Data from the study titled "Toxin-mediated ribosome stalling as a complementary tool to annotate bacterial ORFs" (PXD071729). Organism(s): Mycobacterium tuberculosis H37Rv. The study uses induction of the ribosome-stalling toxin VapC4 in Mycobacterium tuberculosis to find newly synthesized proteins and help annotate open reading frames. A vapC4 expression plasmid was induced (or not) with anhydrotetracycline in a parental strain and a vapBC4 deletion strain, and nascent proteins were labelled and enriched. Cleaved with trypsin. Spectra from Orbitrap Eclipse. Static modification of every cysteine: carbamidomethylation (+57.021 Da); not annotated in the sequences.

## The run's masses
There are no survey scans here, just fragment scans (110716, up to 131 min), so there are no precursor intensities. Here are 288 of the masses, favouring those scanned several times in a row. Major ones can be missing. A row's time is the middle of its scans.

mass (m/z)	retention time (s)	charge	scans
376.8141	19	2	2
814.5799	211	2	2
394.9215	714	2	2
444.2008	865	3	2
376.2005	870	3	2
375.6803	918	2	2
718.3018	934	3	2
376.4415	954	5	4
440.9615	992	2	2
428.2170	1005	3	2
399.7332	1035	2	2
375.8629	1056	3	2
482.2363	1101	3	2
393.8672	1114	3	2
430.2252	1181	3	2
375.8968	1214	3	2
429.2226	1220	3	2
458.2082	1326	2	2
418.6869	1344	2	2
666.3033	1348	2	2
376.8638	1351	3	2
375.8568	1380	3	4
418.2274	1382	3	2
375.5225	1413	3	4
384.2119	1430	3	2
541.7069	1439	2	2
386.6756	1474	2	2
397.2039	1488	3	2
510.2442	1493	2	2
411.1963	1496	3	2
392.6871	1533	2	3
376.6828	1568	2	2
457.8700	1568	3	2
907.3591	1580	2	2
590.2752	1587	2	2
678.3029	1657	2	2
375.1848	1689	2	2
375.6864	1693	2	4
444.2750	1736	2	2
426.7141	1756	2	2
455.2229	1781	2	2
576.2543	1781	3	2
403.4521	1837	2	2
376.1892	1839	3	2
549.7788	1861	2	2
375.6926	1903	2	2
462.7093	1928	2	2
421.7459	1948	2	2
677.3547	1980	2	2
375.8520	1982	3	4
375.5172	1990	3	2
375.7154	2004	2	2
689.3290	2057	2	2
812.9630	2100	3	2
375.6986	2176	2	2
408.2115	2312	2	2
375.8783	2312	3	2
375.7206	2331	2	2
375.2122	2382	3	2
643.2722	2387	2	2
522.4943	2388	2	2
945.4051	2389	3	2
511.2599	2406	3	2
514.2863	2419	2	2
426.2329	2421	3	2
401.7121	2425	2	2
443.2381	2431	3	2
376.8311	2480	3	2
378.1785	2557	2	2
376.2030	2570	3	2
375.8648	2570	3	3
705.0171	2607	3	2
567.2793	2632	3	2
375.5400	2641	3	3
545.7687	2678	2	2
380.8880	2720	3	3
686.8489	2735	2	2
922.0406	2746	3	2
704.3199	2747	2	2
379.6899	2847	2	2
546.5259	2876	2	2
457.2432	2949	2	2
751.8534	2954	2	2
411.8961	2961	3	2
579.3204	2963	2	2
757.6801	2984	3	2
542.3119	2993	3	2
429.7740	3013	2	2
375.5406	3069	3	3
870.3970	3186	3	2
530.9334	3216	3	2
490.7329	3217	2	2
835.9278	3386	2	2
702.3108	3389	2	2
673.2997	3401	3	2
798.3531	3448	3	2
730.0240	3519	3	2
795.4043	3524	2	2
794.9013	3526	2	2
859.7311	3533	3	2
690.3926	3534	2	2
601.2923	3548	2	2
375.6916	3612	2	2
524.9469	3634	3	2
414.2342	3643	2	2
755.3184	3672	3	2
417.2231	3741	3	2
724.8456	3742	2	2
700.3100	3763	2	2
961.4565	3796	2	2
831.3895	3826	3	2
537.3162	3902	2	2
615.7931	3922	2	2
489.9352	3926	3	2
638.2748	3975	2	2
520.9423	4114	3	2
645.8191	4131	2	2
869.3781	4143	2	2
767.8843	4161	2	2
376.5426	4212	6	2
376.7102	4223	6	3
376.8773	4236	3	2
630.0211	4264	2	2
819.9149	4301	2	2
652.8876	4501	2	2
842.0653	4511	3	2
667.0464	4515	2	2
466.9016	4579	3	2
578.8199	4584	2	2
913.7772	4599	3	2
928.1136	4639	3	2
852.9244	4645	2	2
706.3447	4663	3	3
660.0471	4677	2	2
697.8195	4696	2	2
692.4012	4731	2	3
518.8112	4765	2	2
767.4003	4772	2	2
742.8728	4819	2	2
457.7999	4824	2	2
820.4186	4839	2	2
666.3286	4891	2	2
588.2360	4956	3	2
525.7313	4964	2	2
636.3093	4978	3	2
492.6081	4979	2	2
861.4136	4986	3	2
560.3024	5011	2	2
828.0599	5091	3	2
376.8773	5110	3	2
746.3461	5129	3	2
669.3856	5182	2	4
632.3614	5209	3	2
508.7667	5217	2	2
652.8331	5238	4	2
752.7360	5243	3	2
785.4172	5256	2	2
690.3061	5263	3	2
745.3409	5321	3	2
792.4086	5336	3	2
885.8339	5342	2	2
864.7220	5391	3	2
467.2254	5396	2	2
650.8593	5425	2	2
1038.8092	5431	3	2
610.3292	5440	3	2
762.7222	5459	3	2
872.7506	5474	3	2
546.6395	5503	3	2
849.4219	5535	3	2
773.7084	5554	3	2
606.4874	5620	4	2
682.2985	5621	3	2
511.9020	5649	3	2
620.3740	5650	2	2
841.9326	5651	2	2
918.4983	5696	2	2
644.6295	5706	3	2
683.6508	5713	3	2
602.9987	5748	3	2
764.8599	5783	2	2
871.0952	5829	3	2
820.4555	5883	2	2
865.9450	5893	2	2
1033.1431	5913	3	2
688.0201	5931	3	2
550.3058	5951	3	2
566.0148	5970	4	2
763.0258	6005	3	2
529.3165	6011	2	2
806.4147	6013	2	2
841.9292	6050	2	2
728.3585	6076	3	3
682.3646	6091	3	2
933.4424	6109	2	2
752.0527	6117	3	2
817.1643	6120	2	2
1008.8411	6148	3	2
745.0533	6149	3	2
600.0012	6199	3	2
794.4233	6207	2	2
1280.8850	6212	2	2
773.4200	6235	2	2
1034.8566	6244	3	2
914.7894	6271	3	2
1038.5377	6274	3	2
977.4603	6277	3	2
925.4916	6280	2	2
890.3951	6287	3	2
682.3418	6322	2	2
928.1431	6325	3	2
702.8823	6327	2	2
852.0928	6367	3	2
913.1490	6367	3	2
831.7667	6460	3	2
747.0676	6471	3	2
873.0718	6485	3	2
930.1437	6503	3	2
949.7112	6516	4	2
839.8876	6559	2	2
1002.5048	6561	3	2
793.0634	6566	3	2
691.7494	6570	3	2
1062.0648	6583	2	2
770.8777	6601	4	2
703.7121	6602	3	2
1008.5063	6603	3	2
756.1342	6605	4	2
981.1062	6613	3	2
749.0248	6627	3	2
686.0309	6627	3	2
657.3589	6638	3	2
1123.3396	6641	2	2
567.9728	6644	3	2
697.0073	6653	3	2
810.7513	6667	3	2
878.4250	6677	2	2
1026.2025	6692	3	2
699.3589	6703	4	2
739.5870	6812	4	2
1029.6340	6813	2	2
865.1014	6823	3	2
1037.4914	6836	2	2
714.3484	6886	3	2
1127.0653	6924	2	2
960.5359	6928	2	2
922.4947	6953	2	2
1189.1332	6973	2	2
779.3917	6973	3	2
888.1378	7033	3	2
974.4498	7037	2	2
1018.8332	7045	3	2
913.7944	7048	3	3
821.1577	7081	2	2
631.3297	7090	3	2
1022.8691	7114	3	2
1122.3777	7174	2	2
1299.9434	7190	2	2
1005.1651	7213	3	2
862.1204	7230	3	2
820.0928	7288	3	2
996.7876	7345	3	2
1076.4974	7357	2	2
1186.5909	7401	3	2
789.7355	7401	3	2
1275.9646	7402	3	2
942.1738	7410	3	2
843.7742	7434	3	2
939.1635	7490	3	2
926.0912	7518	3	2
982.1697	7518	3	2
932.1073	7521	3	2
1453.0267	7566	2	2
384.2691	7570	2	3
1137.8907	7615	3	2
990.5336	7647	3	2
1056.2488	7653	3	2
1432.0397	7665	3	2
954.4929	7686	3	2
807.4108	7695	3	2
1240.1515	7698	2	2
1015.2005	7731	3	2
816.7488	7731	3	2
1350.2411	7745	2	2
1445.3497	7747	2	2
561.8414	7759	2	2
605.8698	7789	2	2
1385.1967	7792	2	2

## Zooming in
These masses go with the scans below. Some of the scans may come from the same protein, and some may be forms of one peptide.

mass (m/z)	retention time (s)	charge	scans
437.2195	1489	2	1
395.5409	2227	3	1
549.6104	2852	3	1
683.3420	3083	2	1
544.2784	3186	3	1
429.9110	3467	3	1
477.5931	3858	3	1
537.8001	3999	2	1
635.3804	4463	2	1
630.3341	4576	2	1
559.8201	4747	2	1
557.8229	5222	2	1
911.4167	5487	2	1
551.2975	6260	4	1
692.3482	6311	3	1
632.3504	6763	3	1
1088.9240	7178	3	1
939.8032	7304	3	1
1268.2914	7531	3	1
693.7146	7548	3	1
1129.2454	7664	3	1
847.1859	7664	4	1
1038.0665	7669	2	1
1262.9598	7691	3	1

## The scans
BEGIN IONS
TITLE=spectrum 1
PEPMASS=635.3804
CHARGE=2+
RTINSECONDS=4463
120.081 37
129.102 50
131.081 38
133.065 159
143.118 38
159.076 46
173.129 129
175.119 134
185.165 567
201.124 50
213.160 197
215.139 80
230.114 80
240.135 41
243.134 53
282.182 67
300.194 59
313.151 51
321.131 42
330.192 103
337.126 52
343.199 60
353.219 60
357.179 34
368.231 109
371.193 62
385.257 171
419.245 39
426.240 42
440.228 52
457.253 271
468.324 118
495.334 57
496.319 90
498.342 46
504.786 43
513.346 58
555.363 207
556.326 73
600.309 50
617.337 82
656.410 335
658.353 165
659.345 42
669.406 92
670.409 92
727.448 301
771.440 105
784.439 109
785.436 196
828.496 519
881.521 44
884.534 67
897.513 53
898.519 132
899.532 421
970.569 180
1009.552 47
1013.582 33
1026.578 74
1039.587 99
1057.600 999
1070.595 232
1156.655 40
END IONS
Assignment: LVSAATATGLPLR
Estimated probability: 0.99
Close rivals: -
Assignments:
175.119 y(1)
385.257 y(3)
498.342 y(4)
555.363 y(5)
656.410 y(6)
727.448 y(7)
828.496 y(8)
899.532 y(9)
970.569 y(10)
1057.600 y(11)
213.160 b(2)
300.194 b(3)
368.231 y(3)-NH3
881.521 y(9)-H2O
1039.587 y(11)-H2O
282.182 b(3)-H2O
353.219 b(4)-H2O
185.165 a(2)
131.081 int. SA-CO
159.076 int. SA
230.114 int. SAA
343.199 int. ATGL
Probably co-isolated: LEQLDLVPANR, charge 2, m/z 634.35; its peaks: b(2) 243.134, b(3) 371.193, y(4) 457.253, y(6) 669.406, y(8) 897.513

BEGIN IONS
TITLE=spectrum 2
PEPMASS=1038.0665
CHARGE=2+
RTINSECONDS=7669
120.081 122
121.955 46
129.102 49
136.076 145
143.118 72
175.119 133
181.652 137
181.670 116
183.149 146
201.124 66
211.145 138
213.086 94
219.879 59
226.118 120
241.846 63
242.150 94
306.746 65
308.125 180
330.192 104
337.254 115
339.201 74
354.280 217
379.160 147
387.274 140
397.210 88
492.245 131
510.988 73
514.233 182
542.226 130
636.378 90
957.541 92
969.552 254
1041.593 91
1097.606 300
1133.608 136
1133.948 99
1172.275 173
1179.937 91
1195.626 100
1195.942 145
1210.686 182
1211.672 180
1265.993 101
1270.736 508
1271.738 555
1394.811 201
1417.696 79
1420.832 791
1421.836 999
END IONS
Assignment: AYSGYIPILGAPWLADLVR
Estimated probability: 0.90
Close rivals: -
Assignments:
175.119 y(1)
387.274 y(3)
969.552 y(8)
1097.606 y(10)
1210.686 y(11)
1420.832 y(13)
379.160 b(4)
542.226 b(5)
226.118 int. GAP
242.150 int. LGA
308.125 int. YSG
339.201 int. LGAP
136.076 Y immonium
1421.836 y(13) 13C

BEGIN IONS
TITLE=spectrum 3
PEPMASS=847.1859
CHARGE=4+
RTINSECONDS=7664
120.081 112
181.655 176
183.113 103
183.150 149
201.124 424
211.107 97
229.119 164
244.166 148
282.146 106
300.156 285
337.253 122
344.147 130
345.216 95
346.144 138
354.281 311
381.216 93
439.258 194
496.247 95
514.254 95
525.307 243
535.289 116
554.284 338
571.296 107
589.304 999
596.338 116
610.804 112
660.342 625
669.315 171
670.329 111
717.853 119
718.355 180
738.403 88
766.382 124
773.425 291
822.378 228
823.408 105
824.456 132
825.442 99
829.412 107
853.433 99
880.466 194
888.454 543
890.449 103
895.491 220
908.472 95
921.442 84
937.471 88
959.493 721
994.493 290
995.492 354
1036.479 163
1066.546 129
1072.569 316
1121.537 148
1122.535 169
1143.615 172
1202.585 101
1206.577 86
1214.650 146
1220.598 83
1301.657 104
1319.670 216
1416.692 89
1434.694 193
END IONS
Assignment: EVAVDVASHSPQVDPILDDLAAALADIAPM(ox)TPK
Estimated probability: 0.99
Close rivals: -
Assignments:
244.166 y(2)
345.216 y(3)
589.304 y(5)
660.342 y(6)
773.425 y(7)
888.454 y(8)
959.493 y(9)
1072.569 y(10)
1143.615 y(11)
1214.650 y(12)
229.119 b(2)
300.156 b(3)
514.254 b(5)
995.492 b(10)
1220.598 b(12)
610.804 b(12)²⁺
1319.670 b(13)
1434.694 b(14)
717.853 b(14)²⁺
766.382 b(15)²⁺
994.493 b(19)²⁺
525.307 y(5)-CH4SO
571.296 y(5)-H2O
824.456 y(8)-CH4SO
895.491 y(9)-CH4SO
211.107 b(2)-H2O
282.146 b(3)-H2O
381.216 b(4)-H2O
496.247 b(5)-H2O
890.449 b(9)-H2O
1202.585 b(12)-H2O
1301.657 b(13)-H2O
1416.692 b(14)-H2O
201.124 a(2)
344.147 int. LDD
346.144 int. PM(ox)T
439.258 int. DPIL
554.284 int. PILDD
718.355 b(14)²⁺ 13C

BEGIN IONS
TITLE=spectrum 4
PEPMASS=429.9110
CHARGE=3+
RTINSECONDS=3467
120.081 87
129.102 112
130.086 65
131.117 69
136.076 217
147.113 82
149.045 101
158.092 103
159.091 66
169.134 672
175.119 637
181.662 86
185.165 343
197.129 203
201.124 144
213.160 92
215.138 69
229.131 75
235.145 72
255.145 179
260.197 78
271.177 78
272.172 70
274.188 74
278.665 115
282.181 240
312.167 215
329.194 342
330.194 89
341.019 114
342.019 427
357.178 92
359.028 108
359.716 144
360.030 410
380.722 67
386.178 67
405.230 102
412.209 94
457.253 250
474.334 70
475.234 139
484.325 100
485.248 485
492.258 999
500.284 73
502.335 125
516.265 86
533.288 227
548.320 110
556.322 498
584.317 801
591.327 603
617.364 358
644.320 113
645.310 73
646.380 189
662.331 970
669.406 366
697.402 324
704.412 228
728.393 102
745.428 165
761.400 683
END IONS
Assignment: GRDGVVIVYGPR
Estimated probability: 0.99
Close rivals: -
Assignments:
175.119 y(1)
272.172 y(2)
329.194 y(3)
492.258 y(4)
591.327 y(5)
704.412 y(6)
386.178 b(4)
485.248 b(5)
584.317 b(6)
697.402 b(7)
158.092 y(1)-NH3
255.145 y(2)-NH3
312.167 y(3)-NH3
475.234 y(4)-NH3
457.253 a(5)
556.322 a(6)
669.406 a(7)
136.076 Y immonium

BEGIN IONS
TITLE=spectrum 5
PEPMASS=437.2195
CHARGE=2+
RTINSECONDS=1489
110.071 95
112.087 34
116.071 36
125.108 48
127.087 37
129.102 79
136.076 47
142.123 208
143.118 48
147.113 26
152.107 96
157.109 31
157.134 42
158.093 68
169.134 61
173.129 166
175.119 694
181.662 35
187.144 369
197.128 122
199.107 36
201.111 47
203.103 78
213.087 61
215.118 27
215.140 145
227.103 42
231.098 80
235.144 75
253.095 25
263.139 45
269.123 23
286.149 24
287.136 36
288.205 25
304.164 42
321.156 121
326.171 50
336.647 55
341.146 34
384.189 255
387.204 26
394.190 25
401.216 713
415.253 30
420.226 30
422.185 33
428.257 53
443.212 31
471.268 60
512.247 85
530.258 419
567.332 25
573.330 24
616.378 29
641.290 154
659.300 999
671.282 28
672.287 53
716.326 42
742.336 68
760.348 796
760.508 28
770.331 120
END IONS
Assignment: LTEEPER
Estimated probability: 0.99
Close rivals: -
Assignments:
175.119 y(1)
304.164 y(2)
401.216 y(3)
530.258 y(4)
659.300 y(5)
760.348 y(6)
215.140 b(2)
157.109 y(1)-H2O
158.093 y(1)-NH3
286.149 y(2)-H2O
287.136 y(2)-NH3
384.189 y(3)-NH3
512.247 y(4)-H2O
641.290 y(5)-H2O
742.336 y(6)-H2O
197.128 b(2)-H2O
326.171 b(3)-H2O
187.144 a(2)
199.107 int. EP-CO
203.103 int. TE-CO
213.087 int. TE-H2O
227.103 int. EP
231.098 int. TE
112.087 R-NH3 immonium

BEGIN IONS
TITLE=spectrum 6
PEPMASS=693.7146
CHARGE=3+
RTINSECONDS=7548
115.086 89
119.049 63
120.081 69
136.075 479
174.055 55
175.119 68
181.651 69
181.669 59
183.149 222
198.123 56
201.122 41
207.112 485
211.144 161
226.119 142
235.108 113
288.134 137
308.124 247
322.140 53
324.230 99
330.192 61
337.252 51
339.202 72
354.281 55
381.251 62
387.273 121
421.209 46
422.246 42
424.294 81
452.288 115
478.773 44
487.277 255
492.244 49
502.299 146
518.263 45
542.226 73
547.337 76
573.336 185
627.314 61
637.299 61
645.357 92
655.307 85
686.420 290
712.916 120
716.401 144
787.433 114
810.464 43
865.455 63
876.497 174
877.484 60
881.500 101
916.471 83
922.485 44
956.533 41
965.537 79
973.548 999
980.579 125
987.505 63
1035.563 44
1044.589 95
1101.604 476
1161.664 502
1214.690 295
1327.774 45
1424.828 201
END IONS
Against scan 2, this peptide measures about 4.00 Da heavier. The peaks in common include that scan's b(5), y(1) and y(3). Moved by the same mass: scan 2's y(8) to 973.548, y(10) to 1101.604, y(11) to 1214.690, y(13) to 1424.828.
Assignment: AYSGYIPILGAPW(kyn)LADLVR
Estimated probability: 0.90
Close rivals: -
Assignments:
175.119 y(1)
387.273 y(3)
502.299 y(4)
573.336 y(5)
686.420 y(6)
876.497 y(7)
973.548 y(8)
487.277 y(8)²⁺
1044.589 y(9)
1101.604 y(10)
1214.690 y(11)
1327.774 y(12)
1424.828 y(13)
712.916 y(13)²⁺
235.108 b(2)
322.140 b(3)
542.226 b(5)
655.307 b(6)
637.299 b(6)-H2O
207.112 a(2)
627.314 a(6)
183.149 int. IP-CO
211.144 int. IP
226.119 int. GAP
288.134 int. PW(kyn)
308.124 int. YSG
324.230 int. IPI
339.202 int. LGAP
381.251 int. PILG
421.209 int. SGYI
452.288 int. PILGA
136.075 Y immonium

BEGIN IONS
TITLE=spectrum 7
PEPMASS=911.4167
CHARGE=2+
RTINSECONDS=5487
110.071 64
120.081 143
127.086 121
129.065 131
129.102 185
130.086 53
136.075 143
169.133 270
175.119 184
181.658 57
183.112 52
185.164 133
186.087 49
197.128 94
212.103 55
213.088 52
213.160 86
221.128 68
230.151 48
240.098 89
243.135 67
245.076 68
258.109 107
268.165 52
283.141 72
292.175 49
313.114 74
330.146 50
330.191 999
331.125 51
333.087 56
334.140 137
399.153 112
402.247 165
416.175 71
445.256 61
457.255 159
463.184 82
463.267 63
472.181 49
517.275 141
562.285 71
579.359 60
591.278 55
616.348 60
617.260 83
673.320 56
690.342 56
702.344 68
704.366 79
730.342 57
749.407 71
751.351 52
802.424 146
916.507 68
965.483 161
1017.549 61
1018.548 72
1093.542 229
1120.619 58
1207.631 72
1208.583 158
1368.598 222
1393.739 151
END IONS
Assignment: EQPVCDGAYWVDNLR
Estimated probability: 0.99
Close rivals: -
Assignments:
175.119 y(1)
402.247 y(3)
517.275 y(4)
616.348 y(5)
802.424 y(6)
965.483 y(7)
1093.542 y(9)
1208.583 y(10)
1368.598 y(11)
258.109 b(2)
240.098 b(2)-H2O
333.087 int. CDG
136.075 Y immonium

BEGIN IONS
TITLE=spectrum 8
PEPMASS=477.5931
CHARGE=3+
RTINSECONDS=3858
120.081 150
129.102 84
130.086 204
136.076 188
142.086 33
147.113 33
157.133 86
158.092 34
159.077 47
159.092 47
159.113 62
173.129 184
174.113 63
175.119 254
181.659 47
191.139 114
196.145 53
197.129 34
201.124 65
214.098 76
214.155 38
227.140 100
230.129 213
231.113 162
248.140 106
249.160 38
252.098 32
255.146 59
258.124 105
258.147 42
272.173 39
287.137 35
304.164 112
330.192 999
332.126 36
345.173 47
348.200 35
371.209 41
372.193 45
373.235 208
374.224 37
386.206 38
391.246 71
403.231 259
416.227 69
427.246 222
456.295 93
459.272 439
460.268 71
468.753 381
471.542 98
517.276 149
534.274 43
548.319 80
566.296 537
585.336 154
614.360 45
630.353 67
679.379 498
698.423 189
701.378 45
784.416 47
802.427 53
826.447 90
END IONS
Assignment: SVAVTPEQAPLYR
Estimated probability: 0.90
Close rivals: -
Assignments:
175.119 y(1)
548.319 y(4)
258.147 b(3)
158.092 y(1)-NH3
159.113 a(2)
136.076 Y immonium
Probably co-isolated: QFLYVER, charge 2, m/z 477.76; its peaks: y(2) 304.164, y(3) 403.231, y(4) 566.296, y(5) 679.379, y(6) 826.447

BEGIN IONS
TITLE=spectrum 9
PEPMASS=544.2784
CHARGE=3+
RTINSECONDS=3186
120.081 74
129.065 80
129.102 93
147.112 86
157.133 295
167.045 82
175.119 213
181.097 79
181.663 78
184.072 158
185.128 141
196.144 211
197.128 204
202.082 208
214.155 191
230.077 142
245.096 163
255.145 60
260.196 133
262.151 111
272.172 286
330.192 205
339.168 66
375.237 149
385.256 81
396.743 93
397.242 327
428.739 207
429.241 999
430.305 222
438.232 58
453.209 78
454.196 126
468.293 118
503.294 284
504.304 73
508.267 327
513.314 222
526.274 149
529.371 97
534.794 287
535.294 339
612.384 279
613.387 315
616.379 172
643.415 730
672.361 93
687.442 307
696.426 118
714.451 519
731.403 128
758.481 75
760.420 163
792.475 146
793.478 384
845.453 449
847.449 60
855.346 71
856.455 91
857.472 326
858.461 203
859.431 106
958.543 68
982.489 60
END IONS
Assignment: SNMGHSTASAGTVGLIK
Estimated probability: 0.90
Close rivals: -
Assignments:
147.112 y(1)
260.196 y(2)
430.305 y(4)
529.371 y(5)
687.442 y(7)
758.481 y(8)
202.082 b(2)
129.102 y(1)-H2O
613.387 y(6)-NH3
184.072 b(2)-H2O
855.346 b(9)-H2O

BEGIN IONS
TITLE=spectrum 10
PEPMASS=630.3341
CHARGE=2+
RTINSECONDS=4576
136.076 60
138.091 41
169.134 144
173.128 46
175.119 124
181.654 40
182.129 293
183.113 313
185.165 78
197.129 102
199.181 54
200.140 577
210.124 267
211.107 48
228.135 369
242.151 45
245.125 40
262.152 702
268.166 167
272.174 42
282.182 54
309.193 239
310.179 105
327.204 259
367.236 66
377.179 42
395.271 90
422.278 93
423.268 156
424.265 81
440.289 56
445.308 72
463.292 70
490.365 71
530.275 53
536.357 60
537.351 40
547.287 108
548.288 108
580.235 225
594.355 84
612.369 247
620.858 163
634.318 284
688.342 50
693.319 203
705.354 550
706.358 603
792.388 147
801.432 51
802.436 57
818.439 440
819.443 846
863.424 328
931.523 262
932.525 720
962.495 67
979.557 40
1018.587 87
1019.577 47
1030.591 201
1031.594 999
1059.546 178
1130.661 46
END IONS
Assignment: VTPVAVIGMGCR
Estimated probability: 0.90
Close rivals: -
Assignments:
175.119 y(1)
580.235 y(5)
693.319 y(6)
792.388 y(7)
863.424 y(8)
962.495 y(9)
1059.546 y(10)
530.275 y(10)²⁺
183.113 b(2)-H2O
173.128 a(2)
Probably co-isolated: QVVILASGLDSR, charge 2, m/z 629.36; its peaks: b(2) 228.135, y(2) 262.152, b(3) 327.204, y(3) 377.179, b(4) 440.289, y(5) 547.287, y(6) 634.318, y(7) 705.354, y(8) 818.439, y(9) 931.523, y(10) 1030.591

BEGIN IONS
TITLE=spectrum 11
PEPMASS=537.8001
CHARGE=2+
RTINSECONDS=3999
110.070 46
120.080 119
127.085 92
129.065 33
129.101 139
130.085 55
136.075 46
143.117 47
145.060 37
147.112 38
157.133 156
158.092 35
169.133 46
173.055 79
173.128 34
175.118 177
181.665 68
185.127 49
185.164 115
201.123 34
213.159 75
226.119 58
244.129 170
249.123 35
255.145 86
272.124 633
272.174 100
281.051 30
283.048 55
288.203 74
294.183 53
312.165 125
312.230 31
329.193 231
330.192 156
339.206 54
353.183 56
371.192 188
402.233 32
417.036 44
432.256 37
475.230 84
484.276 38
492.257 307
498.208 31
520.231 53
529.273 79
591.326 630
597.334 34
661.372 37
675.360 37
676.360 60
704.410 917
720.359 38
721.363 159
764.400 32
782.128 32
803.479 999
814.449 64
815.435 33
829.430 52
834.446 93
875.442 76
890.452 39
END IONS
Against scan 4, the neutral mass is about 213.13 Da lighter. Recurring here: that scan's y(1), y(2), y(3), y(4), y(5) and y(6). Shifted by that mass: that scan's b(4) to 173.055 (b(2) here), b(5) to 272.124 (b(3) here), b(6) to 371.192 (b(4) here), b(7) to 484.276 (b(5) here).
Assignment: DGVVIVYGPR
Estimated probability: 0.99
Close rivals: -
Assignments:
175.118 y(1)
272.174 y(2)
329.193 y(3)
492.257 y(4)
591.326 y(5)
704.410 y(6)
803.479 y(7)
173.055 b(2)
272.124 b(3)
371.192 b(4)
484.276 b(5)
158.092 y(1)-NH3
255.145 y(2)-NH3
312.165 y(3)-NH3
475.230 y(4)-NH3
353.183 b(4)-H2O
145.060 a(2)
244.129 a(3)
185.164 int. VI-CO
213.159 int. VI
312.230 int. VVI
136.075 Y immonium

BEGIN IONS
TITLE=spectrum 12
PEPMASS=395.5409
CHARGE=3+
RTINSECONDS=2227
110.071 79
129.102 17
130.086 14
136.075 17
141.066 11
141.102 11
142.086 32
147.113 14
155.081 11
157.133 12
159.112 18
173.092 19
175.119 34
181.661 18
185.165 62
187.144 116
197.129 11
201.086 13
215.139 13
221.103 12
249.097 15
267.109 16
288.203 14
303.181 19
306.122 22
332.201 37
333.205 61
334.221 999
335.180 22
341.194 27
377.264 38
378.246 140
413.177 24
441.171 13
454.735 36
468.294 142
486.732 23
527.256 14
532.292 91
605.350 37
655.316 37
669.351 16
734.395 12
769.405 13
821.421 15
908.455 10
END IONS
Assignment: VISSEHPM(ox)LR
Estimated probability: 0.90
Close rivals: -
Assignments:
175.119 y(1)
288.203 y(2)
532.292 y(4)
669.351 y(5)
335.180 y(5)²⁺
486.732 y(8)²⁺
468.294 y(4)-CH4SO
605.350 y(5)-CH4SO
303.181 y(5)-CH4SO²⁺
734.395 y(6)-CH4SO
908.455 y(8)-CH4SO
454.735 y(8)-CH4SO²⁺
185.165 a(2)
110.071 H immonium

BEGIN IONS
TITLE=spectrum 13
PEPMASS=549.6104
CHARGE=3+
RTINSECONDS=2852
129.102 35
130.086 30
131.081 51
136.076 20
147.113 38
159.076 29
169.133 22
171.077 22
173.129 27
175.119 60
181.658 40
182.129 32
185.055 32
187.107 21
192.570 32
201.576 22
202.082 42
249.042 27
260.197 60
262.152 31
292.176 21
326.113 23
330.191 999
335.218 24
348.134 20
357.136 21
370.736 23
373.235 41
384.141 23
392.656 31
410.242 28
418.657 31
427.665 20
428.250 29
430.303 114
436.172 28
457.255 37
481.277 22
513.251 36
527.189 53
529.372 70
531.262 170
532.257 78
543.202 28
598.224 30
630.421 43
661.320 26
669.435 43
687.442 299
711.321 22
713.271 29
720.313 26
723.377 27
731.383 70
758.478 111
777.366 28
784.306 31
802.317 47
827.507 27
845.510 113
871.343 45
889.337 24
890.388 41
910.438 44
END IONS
Against scan 9, the neutral mass is about 16.00 Da heavier. Recurring here: scan 9's b(2), y(1), y(2), y(4), y(5), y(7) and y(8).
Assignment: SNM(ox)GHSTASAGTVGLIK
Estimated probability: 0.99
Close rivals: -
Assignments:
147.113 y(1)
260.197 y(2)
430.303 y(4)
529.372 y(5)
630.421 y(6)
687.442 y(7)
758.478 y(8)
845.510 y(9)
723.377 y(15)²⁺
202.082 b(2)
543.202 b(5)
802.317 b(8)
129.102 y(1)-H2O
130.086 y(1)-NH3
669.435 y(7)-H2O
335.218 y(7)-H2O²⁺
370.736 y(8)-H2O²⁺
827.507 y(9)-H2O
185.055 b(2)-NH3
713.271 b(7)-H2O
357.136 b(7)-H2O²⁺
784.306 b(8)-H2O
392.656 b(8)-H2O²⁺
871.343 b(9)-H2O
436.172 b(9)-H2O²⁺

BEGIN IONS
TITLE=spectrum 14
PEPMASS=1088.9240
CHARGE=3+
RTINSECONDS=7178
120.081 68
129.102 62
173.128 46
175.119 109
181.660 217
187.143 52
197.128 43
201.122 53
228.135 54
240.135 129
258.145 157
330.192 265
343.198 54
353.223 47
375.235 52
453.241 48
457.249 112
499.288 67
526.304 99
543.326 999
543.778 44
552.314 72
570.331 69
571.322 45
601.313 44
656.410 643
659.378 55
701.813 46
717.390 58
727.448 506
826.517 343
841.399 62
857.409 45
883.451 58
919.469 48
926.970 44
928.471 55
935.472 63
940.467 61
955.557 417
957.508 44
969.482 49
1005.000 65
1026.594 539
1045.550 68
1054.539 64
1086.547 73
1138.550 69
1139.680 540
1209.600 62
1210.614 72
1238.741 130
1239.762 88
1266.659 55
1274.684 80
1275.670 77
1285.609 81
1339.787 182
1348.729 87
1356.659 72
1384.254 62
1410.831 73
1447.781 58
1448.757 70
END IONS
Assignment: GVTLGAAFGGLTTAHTAEAGAATVLAEVALPASIR
Estimated probability: 0.99
Close rivals: -
Assignments:
175.119 y(1)
375.235 y(3)
543.326 y(5)
656.410 y(6)
727.448 y(7)
826.517 y(8)
955.557 y(9)
1026.594 y(10)
1139.680 y(11)
1238.741 y(12)
1339.787 y(13)
1410.831 y(14)
1274.684 y(27)²⁺
1447.781 y(31)²⁺
258.145 b(3)
499.288 b(6)
570.331 b(7)
717.390 b(8)
526.304 y(5)-NH3
240.135 b(3)-H2O
353.223 b(4)-H2O
552.314 b(7)-H2O
883.451 b(20)-H2O²⁺
1005.000 b(23)-H2O²⁺
1054.539 b(24)-H2O²⁺
129.102 a(2)
173.128 int. VT-CO
201.122 int. VT
228.135 int. GGL
343.198 int. TLGA
120.081 F immonium

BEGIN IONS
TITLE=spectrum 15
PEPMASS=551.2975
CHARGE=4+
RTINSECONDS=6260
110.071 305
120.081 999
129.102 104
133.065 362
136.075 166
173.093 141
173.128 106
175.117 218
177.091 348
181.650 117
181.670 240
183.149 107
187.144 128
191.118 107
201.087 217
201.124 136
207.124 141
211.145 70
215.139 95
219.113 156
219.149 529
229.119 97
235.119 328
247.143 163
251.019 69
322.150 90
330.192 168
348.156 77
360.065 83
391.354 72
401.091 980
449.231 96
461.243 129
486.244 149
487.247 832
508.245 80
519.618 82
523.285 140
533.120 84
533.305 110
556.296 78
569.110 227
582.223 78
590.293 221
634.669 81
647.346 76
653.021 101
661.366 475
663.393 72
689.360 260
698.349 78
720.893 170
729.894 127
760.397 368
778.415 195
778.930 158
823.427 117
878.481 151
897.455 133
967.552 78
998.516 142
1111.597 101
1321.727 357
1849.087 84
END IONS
Assignment: VFAELSPHPLLTHAVEQTGR
Estimated probability: 0.99
Close rivals: -
Assignments:
175.117 y(1)
461.243 y(4)
590.293 y(5)
689.360 y(6)
760.397 y(7)
897.455 y(8)
449.231 y(8)²⁺
998.516 y(9)
1111.597 y(10)
556.296 y(10)²⁺
1321.727 y(12)
661.366 y(12)²⁺
729.894 y(13)²⁺
778.415 y(14)²⁺
878.481 y(16)²⁺
247.143 b(2)
647.346 b(6)
720.893 y(13)-H2O²⁺
219.149 a(2)
173.093 int. AE-CO
173.128 int. LS-CO
183.149 int. PL-CO
187.144 int. LT-CO
191.118 int. FA-CO
201.087 int. AE
201.124 int. LS
207.124 int. PH-CO
211.145 int. PL
215.139 int. LT
219.113 int. FA
229.119 int. VE
235.119 int. PH
322.150 int. SPH
348.156 int. FAE
110.071 H immonium
120.081 F immonium

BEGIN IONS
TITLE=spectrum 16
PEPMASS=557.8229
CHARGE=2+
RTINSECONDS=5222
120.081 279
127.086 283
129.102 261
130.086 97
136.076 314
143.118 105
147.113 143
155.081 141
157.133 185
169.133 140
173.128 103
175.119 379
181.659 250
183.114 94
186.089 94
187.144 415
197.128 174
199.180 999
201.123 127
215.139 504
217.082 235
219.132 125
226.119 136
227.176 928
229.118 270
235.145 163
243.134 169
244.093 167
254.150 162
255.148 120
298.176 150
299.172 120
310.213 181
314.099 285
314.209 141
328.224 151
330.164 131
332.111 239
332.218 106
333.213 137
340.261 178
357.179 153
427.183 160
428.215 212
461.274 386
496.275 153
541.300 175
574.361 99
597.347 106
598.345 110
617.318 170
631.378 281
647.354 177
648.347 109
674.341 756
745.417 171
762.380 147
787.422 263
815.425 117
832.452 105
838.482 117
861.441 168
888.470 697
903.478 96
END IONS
Assignment: LLTLGWQQR
Estimated probability: 0.99
Close rivals: -
Assignments:
175.119 y(1)
617.318 y(4)
674.341 y(5)
787.422 y(6)
888.470 y(7)
227.176 b(2)
328.224 b(3)
310.213 b(3)-H2O
199.180 a(2)

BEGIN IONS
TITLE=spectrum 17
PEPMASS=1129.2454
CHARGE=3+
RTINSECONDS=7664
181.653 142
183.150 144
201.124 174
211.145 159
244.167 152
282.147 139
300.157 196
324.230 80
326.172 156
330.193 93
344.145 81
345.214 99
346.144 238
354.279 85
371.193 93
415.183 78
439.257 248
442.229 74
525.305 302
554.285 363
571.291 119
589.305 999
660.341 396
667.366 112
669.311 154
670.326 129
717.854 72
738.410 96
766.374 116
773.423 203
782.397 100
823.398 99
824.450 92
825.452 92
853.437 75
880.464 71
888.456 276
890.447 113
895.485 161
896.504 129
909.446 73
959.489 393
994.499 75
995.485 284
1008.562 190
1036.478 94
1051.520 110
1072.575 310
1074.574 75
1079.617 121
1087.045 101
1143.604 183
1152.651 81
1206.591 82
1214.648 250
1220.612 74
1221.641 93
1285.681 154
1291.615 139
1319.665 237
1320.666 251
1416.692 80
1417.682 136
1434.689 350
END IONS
The same neutral mass as scan 3, in a different charge state and at about the same time. Recurring here: scan 3's y(5), y(6), y(7), y(8), y(9), y(10), y(11) and y(12).
Assignment: EVAVDVASHSPQVDPILDDLAAALADIAPM(ox)TPK
Estimated probability: 0.99
Close rivals: -
Assignments:
244.167 y(2)
345.214 y(3)
589.305 y(5)
660.341 y(6)
773.423 y(7)
888.456 y(8)
959.489 y(9)
1072.575 y(10)
1143.604 y(11)
1214.648 y(12)
1285.681 y(13)
300.157 b(3)
995.485 b(10)
1220.612 b(12)
1319.665 b(13)
1434.689 b(14)
717.854 b(14)²⁺
766.374 b(15)²⁺
994.499 b(19)²⁺
525.305 y(5)-CH4SO
571.291 y(5)-H2O
824.450 y(8)-CH4SO
895.485 y(9)-CH4SO
1079.617 y(11)-CH4SO
1074.574 y(21)-H2O²⁺
282.147 b(3)-H2O
890.447 b(9)-H2O
1416.692 b(14)-H2O
1417.682 b(14)-NH3
201.124 a(2)
183.150 int. PI-CO
211.145 int. PI
324.230 int. PIL
326.172 int. DPI
344.145 int. LDD
346.144 int. PM(ox)T
371.193 int. DLAA
415.183 int. DDLA
439.257 int. DPIL
554.285 int. PILDD
667.366 int. PILDDL
825.452 y(8)-CH4SO 13C
1320.666 b(13) 13C

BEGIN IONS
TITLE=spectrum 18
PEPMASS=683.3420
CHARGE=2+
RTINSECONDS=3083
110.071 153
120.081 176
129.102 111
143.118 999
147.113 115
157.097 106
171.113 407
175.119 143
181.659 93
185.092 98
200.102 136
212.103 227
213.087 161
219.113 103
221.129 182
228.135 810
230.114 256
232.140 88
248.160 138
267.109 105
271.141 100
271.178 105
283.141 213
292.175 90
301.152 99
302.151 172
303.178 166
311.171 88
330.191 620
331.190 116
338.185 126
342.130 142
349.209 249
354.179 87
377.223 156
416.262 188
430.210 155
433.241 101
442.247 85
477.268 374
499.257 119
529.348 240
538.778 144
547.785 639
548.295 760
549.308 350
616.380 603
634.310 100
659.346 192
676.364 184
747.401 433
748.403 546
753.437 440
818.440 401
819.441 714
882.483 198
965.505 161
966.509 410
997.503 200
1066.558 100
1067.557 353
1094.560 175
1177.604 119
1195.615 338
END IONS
Assignment: VGDPDEHSLLAGR
Estimated probability: 0.99
Close rivals: -
Assignments:
175.119 y(1)
232.140 y(2)
303.178 y(3)
416.262 y(4)
529.348 y(5)
616.380 y(6)
753.437 y(7)
377.223 y(7)²⁺
882.483 y(8)
997.503 y(9)
499.257 y(9)²⁺
1094.560 y(10)
547.785 y(10)²⁺
157.097 b(2)
538.778 y(10)-H2O²⁺
129.102 a(2)
338.185 int. HSL
342.130 int. PDE
110.071 H immonium

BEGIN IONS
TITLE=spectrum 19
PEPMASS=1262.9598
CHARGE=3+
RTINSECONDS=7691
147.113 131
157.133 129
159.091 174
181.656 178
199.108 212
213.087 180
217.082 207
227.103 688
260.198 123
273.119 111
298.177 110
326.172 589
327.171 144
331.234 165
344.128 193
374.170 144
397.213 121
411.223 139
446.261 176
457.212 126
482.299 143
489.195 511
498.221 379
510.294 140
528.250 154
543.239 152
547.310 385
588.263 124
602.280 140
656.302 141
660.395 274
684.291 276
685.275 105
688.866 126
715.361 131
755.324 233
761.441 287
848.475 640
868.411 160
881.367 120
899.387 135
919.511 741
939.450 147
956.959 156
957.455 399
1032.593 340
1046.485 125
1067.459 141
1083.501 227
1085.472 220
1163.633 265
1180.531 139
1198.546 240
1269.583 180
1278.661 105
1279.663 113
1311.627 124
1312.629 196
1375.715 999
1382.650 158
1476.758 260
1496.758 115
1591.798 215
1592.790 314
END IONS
Assignment: ALPEVGDGEAGSWLLIDTSNAVDTPDMLASTLTDALK
Estimated probability: 0.99
Close rivals: -
Assignments:
147.113 y(1)
260.198 y(2)
331.234 y(3)
446.261 y(4)
547.310 y(5)
660.395 y(6)
761.441 y(7)
848.475 y(8)
919.511 y(9)
1032.593 y(10)
1163.633 y(11)
1278.661 y(12)
1375.715 y(13)
1476.758 y(14)
1591.798 y(15)
411.223 b(4)
510.294 b(5)
868.411 b(9)
939.450 b(10)
1083.501 b(12)
1269.583 b(13)
1382.650 b(14)
157.133 a(2)
482.299 a(5)
199.108 int. TP
213.087 int. PD
217.082 int. DT
227.103 int. PE
273.119 int. SNA
326.172 int. PEV
344.128 int. PDM
374.170 int. TSNA
457.212 int. PDML
498.221 int. PEVGD
528.250 int. PDMLA
159.091 W immonium
1279.663 y(12) 13C
1592.790 y(15) 13C

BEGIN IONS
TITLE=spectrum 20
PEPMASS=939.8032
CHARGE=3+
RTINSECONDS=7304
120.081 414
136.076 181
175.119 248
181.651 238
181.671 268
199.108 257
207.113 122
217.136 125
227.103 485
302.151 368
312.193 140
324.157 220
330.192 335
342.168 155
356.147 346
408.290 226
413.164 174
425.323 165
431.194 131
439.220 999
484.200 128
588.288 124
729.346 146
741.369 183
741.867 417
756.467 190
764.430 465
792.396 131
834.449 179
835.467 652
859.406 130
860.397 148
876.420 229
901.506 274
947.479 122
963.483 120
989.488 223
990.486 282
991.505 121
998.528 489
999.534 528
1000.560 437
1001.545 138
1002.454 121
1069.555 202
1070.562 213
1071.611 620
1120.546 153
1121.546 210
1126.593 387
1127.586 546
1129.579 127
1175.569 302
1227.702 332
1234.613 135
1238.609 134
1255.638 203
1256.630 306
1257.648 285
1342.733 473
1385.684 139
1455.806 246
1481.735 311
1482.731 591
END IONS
Assignment: ATFLAEGGEIMITPEEGAYAFETLVR selected as M+2
Estimated probability: 0.90
Close rivals: -
Assignments:
175.119 y(1)
764.430 y(6)
835.467 y(7)
998.528 y(8)
1069.555 y(9)
1126.593 y(10)
1255.638 y(11)
1481.735 y(13)
741.369 y(13)²⁺
876.420 b(9)
989.488 b(10)
1120.546 b(11)
1238.609 y(11)-NH3
302.151 b(3)-H2O
729.346 b(8)-H2O
312.193 int. ITP
356.147 int. PEE
413.164 int. PEEG
431.194 int. GEIM
120.081 F immonium
136.076 Y immonium
741.867 y(13)²⁺ 13C
990.486 b(10) 13C
999.534 y(8) 13C
1070.562 y(9) 13C
1121.546 b(11) 13C
1127.586 y(10) 13C
1482.731 y(13) 13C

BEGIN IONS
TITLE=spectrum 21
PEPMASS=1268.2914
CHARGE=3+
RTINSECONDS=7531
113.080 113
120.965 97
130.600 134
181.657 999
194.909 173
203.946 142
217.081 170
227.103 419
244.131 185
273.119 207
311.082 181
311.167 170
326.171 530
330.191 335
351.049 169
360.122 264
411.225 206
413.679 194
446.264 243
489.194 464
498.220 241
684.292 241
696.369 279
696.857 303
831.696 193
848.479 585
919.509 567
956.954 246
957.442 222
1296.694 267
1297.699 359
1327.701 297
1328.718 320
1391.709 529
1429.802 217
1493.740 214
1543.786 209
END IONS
Compared with scan 19, the neutral mass is about 15.99 Da heavier. Shared peaks include that scan's b(4), y(4), y(8) and y(9). Shifted by that mass: that scan's y(13) to 1391.709.
Assignment: ALPEVGDGEAGSWLLIDTSNAVDTPDM(ox)LASTLTDALK
Estimated probability: 0.60
Close rivals: -
Assignments:
130.600 y(2)²⁺
446.264 y(4)
848.479 y(8)
919.509 y(9)
1391.709 y(13)
696.369 y(13)²⁺
411.225 b(4)
1543.786 y(15)-CH4SO
273.119 int. SNA
326.171 int. PEV
360.122 int. PDM(ox)
498.220 int. PEVGD

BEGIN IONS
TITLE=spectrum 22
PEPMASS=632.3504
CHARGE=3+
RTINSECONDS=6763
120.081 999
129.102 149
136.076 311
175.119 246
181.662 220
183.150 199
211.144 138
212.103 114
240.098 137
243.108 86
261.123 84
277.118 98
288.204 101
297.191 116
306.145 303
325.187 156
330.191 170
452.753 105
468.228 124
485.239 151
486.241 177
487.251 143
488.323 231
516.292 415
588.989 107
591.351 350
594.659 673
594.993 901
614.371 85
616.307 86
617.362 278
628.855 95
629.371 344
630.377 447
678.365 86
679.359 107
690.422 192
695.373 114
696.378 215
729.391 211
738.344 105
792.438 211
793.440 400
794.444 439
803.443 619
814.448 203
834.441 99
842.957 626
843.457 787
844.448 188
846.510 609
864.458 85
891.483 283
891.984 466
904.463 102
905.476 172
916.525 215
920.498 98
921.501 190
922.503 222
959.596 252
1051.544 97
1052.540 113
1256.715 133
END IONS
Assignment: LPGGINSPDKLWESLLR
Estimated probability: 0.99
Close rivals: -
Assignments:
175.119 y(1)
288.204 y(2)
488.323 y(4)
617.362 y(5)
803.443 y(6)
916.525 y(7)
1256.715 y(10)
628.855 y(10)²⁺
729.391 y(12)²⁺
814.448 y(14)²⁺
842.957 y(15)²⁺
891.483 y(16)²⁺
594.659 y(16)³⁺
211.144 b(2)
325.187 b(4)
834.441 y(15)-NH3²⁺
183.150 a(2)
297.191 a(4)
212.103 int. PGG
594.993 y(16)³⁺ 13C
843.457 y(15)²⁺ 13C
891.984 y(16)²⁺ 13C
Probably co-isolated: QNLEPLFEQYINNLR, charge 3, m/z 631.00; its peaks: b(2) 243.108, b(4) 485.239, y(4) 516.292, y(5) 629.371, b(6) 695.373, y(6) 792.438, y(7) 920.498

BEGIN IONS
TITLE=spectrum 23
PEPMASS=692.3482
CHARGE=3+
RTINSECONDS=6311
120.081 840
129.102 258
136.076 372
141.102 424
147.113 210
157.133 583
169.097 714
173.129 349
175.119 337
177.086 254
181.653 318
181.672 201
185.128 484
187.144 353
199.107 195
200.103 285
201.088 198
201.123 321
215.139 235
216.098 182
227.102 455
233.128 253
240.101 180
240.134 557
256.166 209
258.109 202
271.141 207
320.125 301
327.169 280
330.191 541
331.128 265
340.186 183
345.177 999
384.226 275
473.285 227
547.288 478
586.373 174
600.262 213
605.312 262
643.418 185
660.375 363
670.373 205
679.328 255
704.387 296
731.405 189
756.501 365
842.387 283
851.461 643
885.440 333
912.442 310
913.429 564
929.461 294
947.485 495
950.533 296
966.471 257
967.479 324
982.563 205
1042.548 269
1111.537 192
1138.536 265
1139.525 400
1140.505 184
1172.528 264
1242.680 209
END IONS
Assignment: ALAQYLADTLAEEQAAAPAAS
Estimated probability: 0.90
Close rivals: -
Assignments:
177.086 y(2)
345.177 y(4)
185.128 b(2)
256.166 b(3)
384.226 b(4)
547.288 b(5)
660.375 b(6)
731.405 b(7)
947.485 b(9)
327.169 y(4)-H2O
1111.537 y(12)-NH3
1042.548 b(10)-H2O
157.133 a(2)
240.134 int. AAP
271.141 int. QAA
136.076 Y immonium

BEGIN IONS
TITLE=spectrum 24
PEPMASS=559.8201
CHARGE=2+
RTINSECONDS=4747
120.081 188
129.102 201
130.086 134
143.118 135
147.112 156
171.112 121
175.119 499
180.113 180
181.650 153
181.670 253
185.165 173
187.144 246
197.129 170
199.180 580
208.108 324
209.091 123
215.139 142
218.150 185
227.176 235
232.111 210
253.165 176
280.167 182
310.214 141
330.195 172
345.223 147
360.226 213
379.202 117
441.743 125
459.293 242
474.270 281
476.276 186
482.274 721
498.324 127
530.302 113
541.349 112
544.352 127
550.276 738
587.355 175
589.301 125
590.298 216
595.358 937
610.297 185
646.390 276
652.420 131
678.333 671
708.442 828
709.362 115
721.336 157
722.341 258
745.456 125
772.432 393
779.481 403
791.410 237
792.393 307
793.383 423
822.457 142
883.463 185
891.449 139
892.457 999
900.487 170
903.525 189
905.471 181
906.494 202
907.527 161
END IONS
Against scan 16, the neutral mass is about 3.99 Da heavier. Recurring here: that scan's b(2) and y(1). Moved by the same mass: scan 16's y(5) to 678.333, y(6) to 791.410, y(7) to 892.457.
Assignment: LLTLGW(kyn)QQR
Estimated probability: 0.85
Close rivals: -
Assignments:
175.119 y(1)
678.333 y(5)
791.410 y(6)
892.457 y(7)
227.176 b(2)
498.324 b(5)
310.214 b(3)-H2O
199.180 a(2)

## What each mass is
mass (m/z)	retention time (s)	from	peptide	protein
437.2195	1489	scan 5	LTEEPER	mas
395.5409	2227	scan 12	VISSEHPM(ox)LR	mas
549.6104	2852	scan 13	SNM(ox)GHSTASAGTVGLIK	mas
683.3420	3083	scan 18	VGDPDEHSLLAGR	mas
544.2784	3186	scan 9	SNMGHSTASAGTVGLIK	mas
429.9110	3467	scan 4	GRDGVVIVYGPR	mas
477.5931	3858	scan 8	SVAVTPEQAPLYR	mas
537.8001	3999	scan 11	DGVVIVYGPR	mas
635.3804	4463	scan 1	LVSAATATGLPLR	mas
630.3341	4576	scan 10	VTPVAVIGMGCR	mas
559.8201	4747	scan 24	LLTLGW(kyn)QQR	mas
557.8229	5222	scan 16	LLTLGWQQR	mas
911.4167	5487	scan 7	EQPVCDGAYWVDNLR	mas
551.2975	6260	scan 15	VFAELSPHPLLTHAVEQTGR	mas
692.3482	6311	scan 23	ALAQYLADTLAEEQAAAPAAS	mas
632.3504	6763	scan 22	LPGGINSPDKLWESLLR	mas
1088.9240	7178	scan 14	GVTLGAAFGGLTTAHTAEAGAATVLAEVALPASIR	mas
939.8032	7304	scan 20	ATFLAEGGEIMITPEEGAYAFETLVR selected as M+2	mas
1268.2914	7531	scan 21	ALPEVGDGEAGSWLLIDTSNAVDTPDM(ox)LASTLTDALK (uncertain)	mas, if the peptide is right
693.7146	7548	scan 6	AYSGYIPILGAPW(kyn)LADLVR	mas
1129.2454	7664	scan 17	EVAVDVASHSPQVDPILDDLAAALADIAPM(ox)TPK	mas
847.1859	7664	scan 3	EVAVDVASHSPQVDPILDDLAAALADIAPM(ox)TPK	mas
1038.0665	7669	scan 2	AYSGYIPILGAPWLADLVR	mas
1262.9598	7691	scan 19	ALPEVGDGEAGSWLLIDTSNAVDTPDMLASTLTDALK	mas

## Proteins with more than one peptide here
- Scans 1, 2, 3, 4, 5, 6, 7, 8, 9, 10, 11, 12, 13, 14, 15, 16, 17, 18, 19, 20, 22, 23 and 24: 19 peptides of Probable multifunctional mycocerosic acid synthase membrane-associated Mas (mas, I6Y231). These scans cover residues 5-33, 344-360, 719-751, 764-778, 797-816, 905-911, 1047-1081, 1190-1235, 1271-1295, 1350-1359, 1750-1762, 1834-1846, 1947-1972, 1976-1994 and 2091-2111 of its 2111 residues. Scan 21 may belong here too.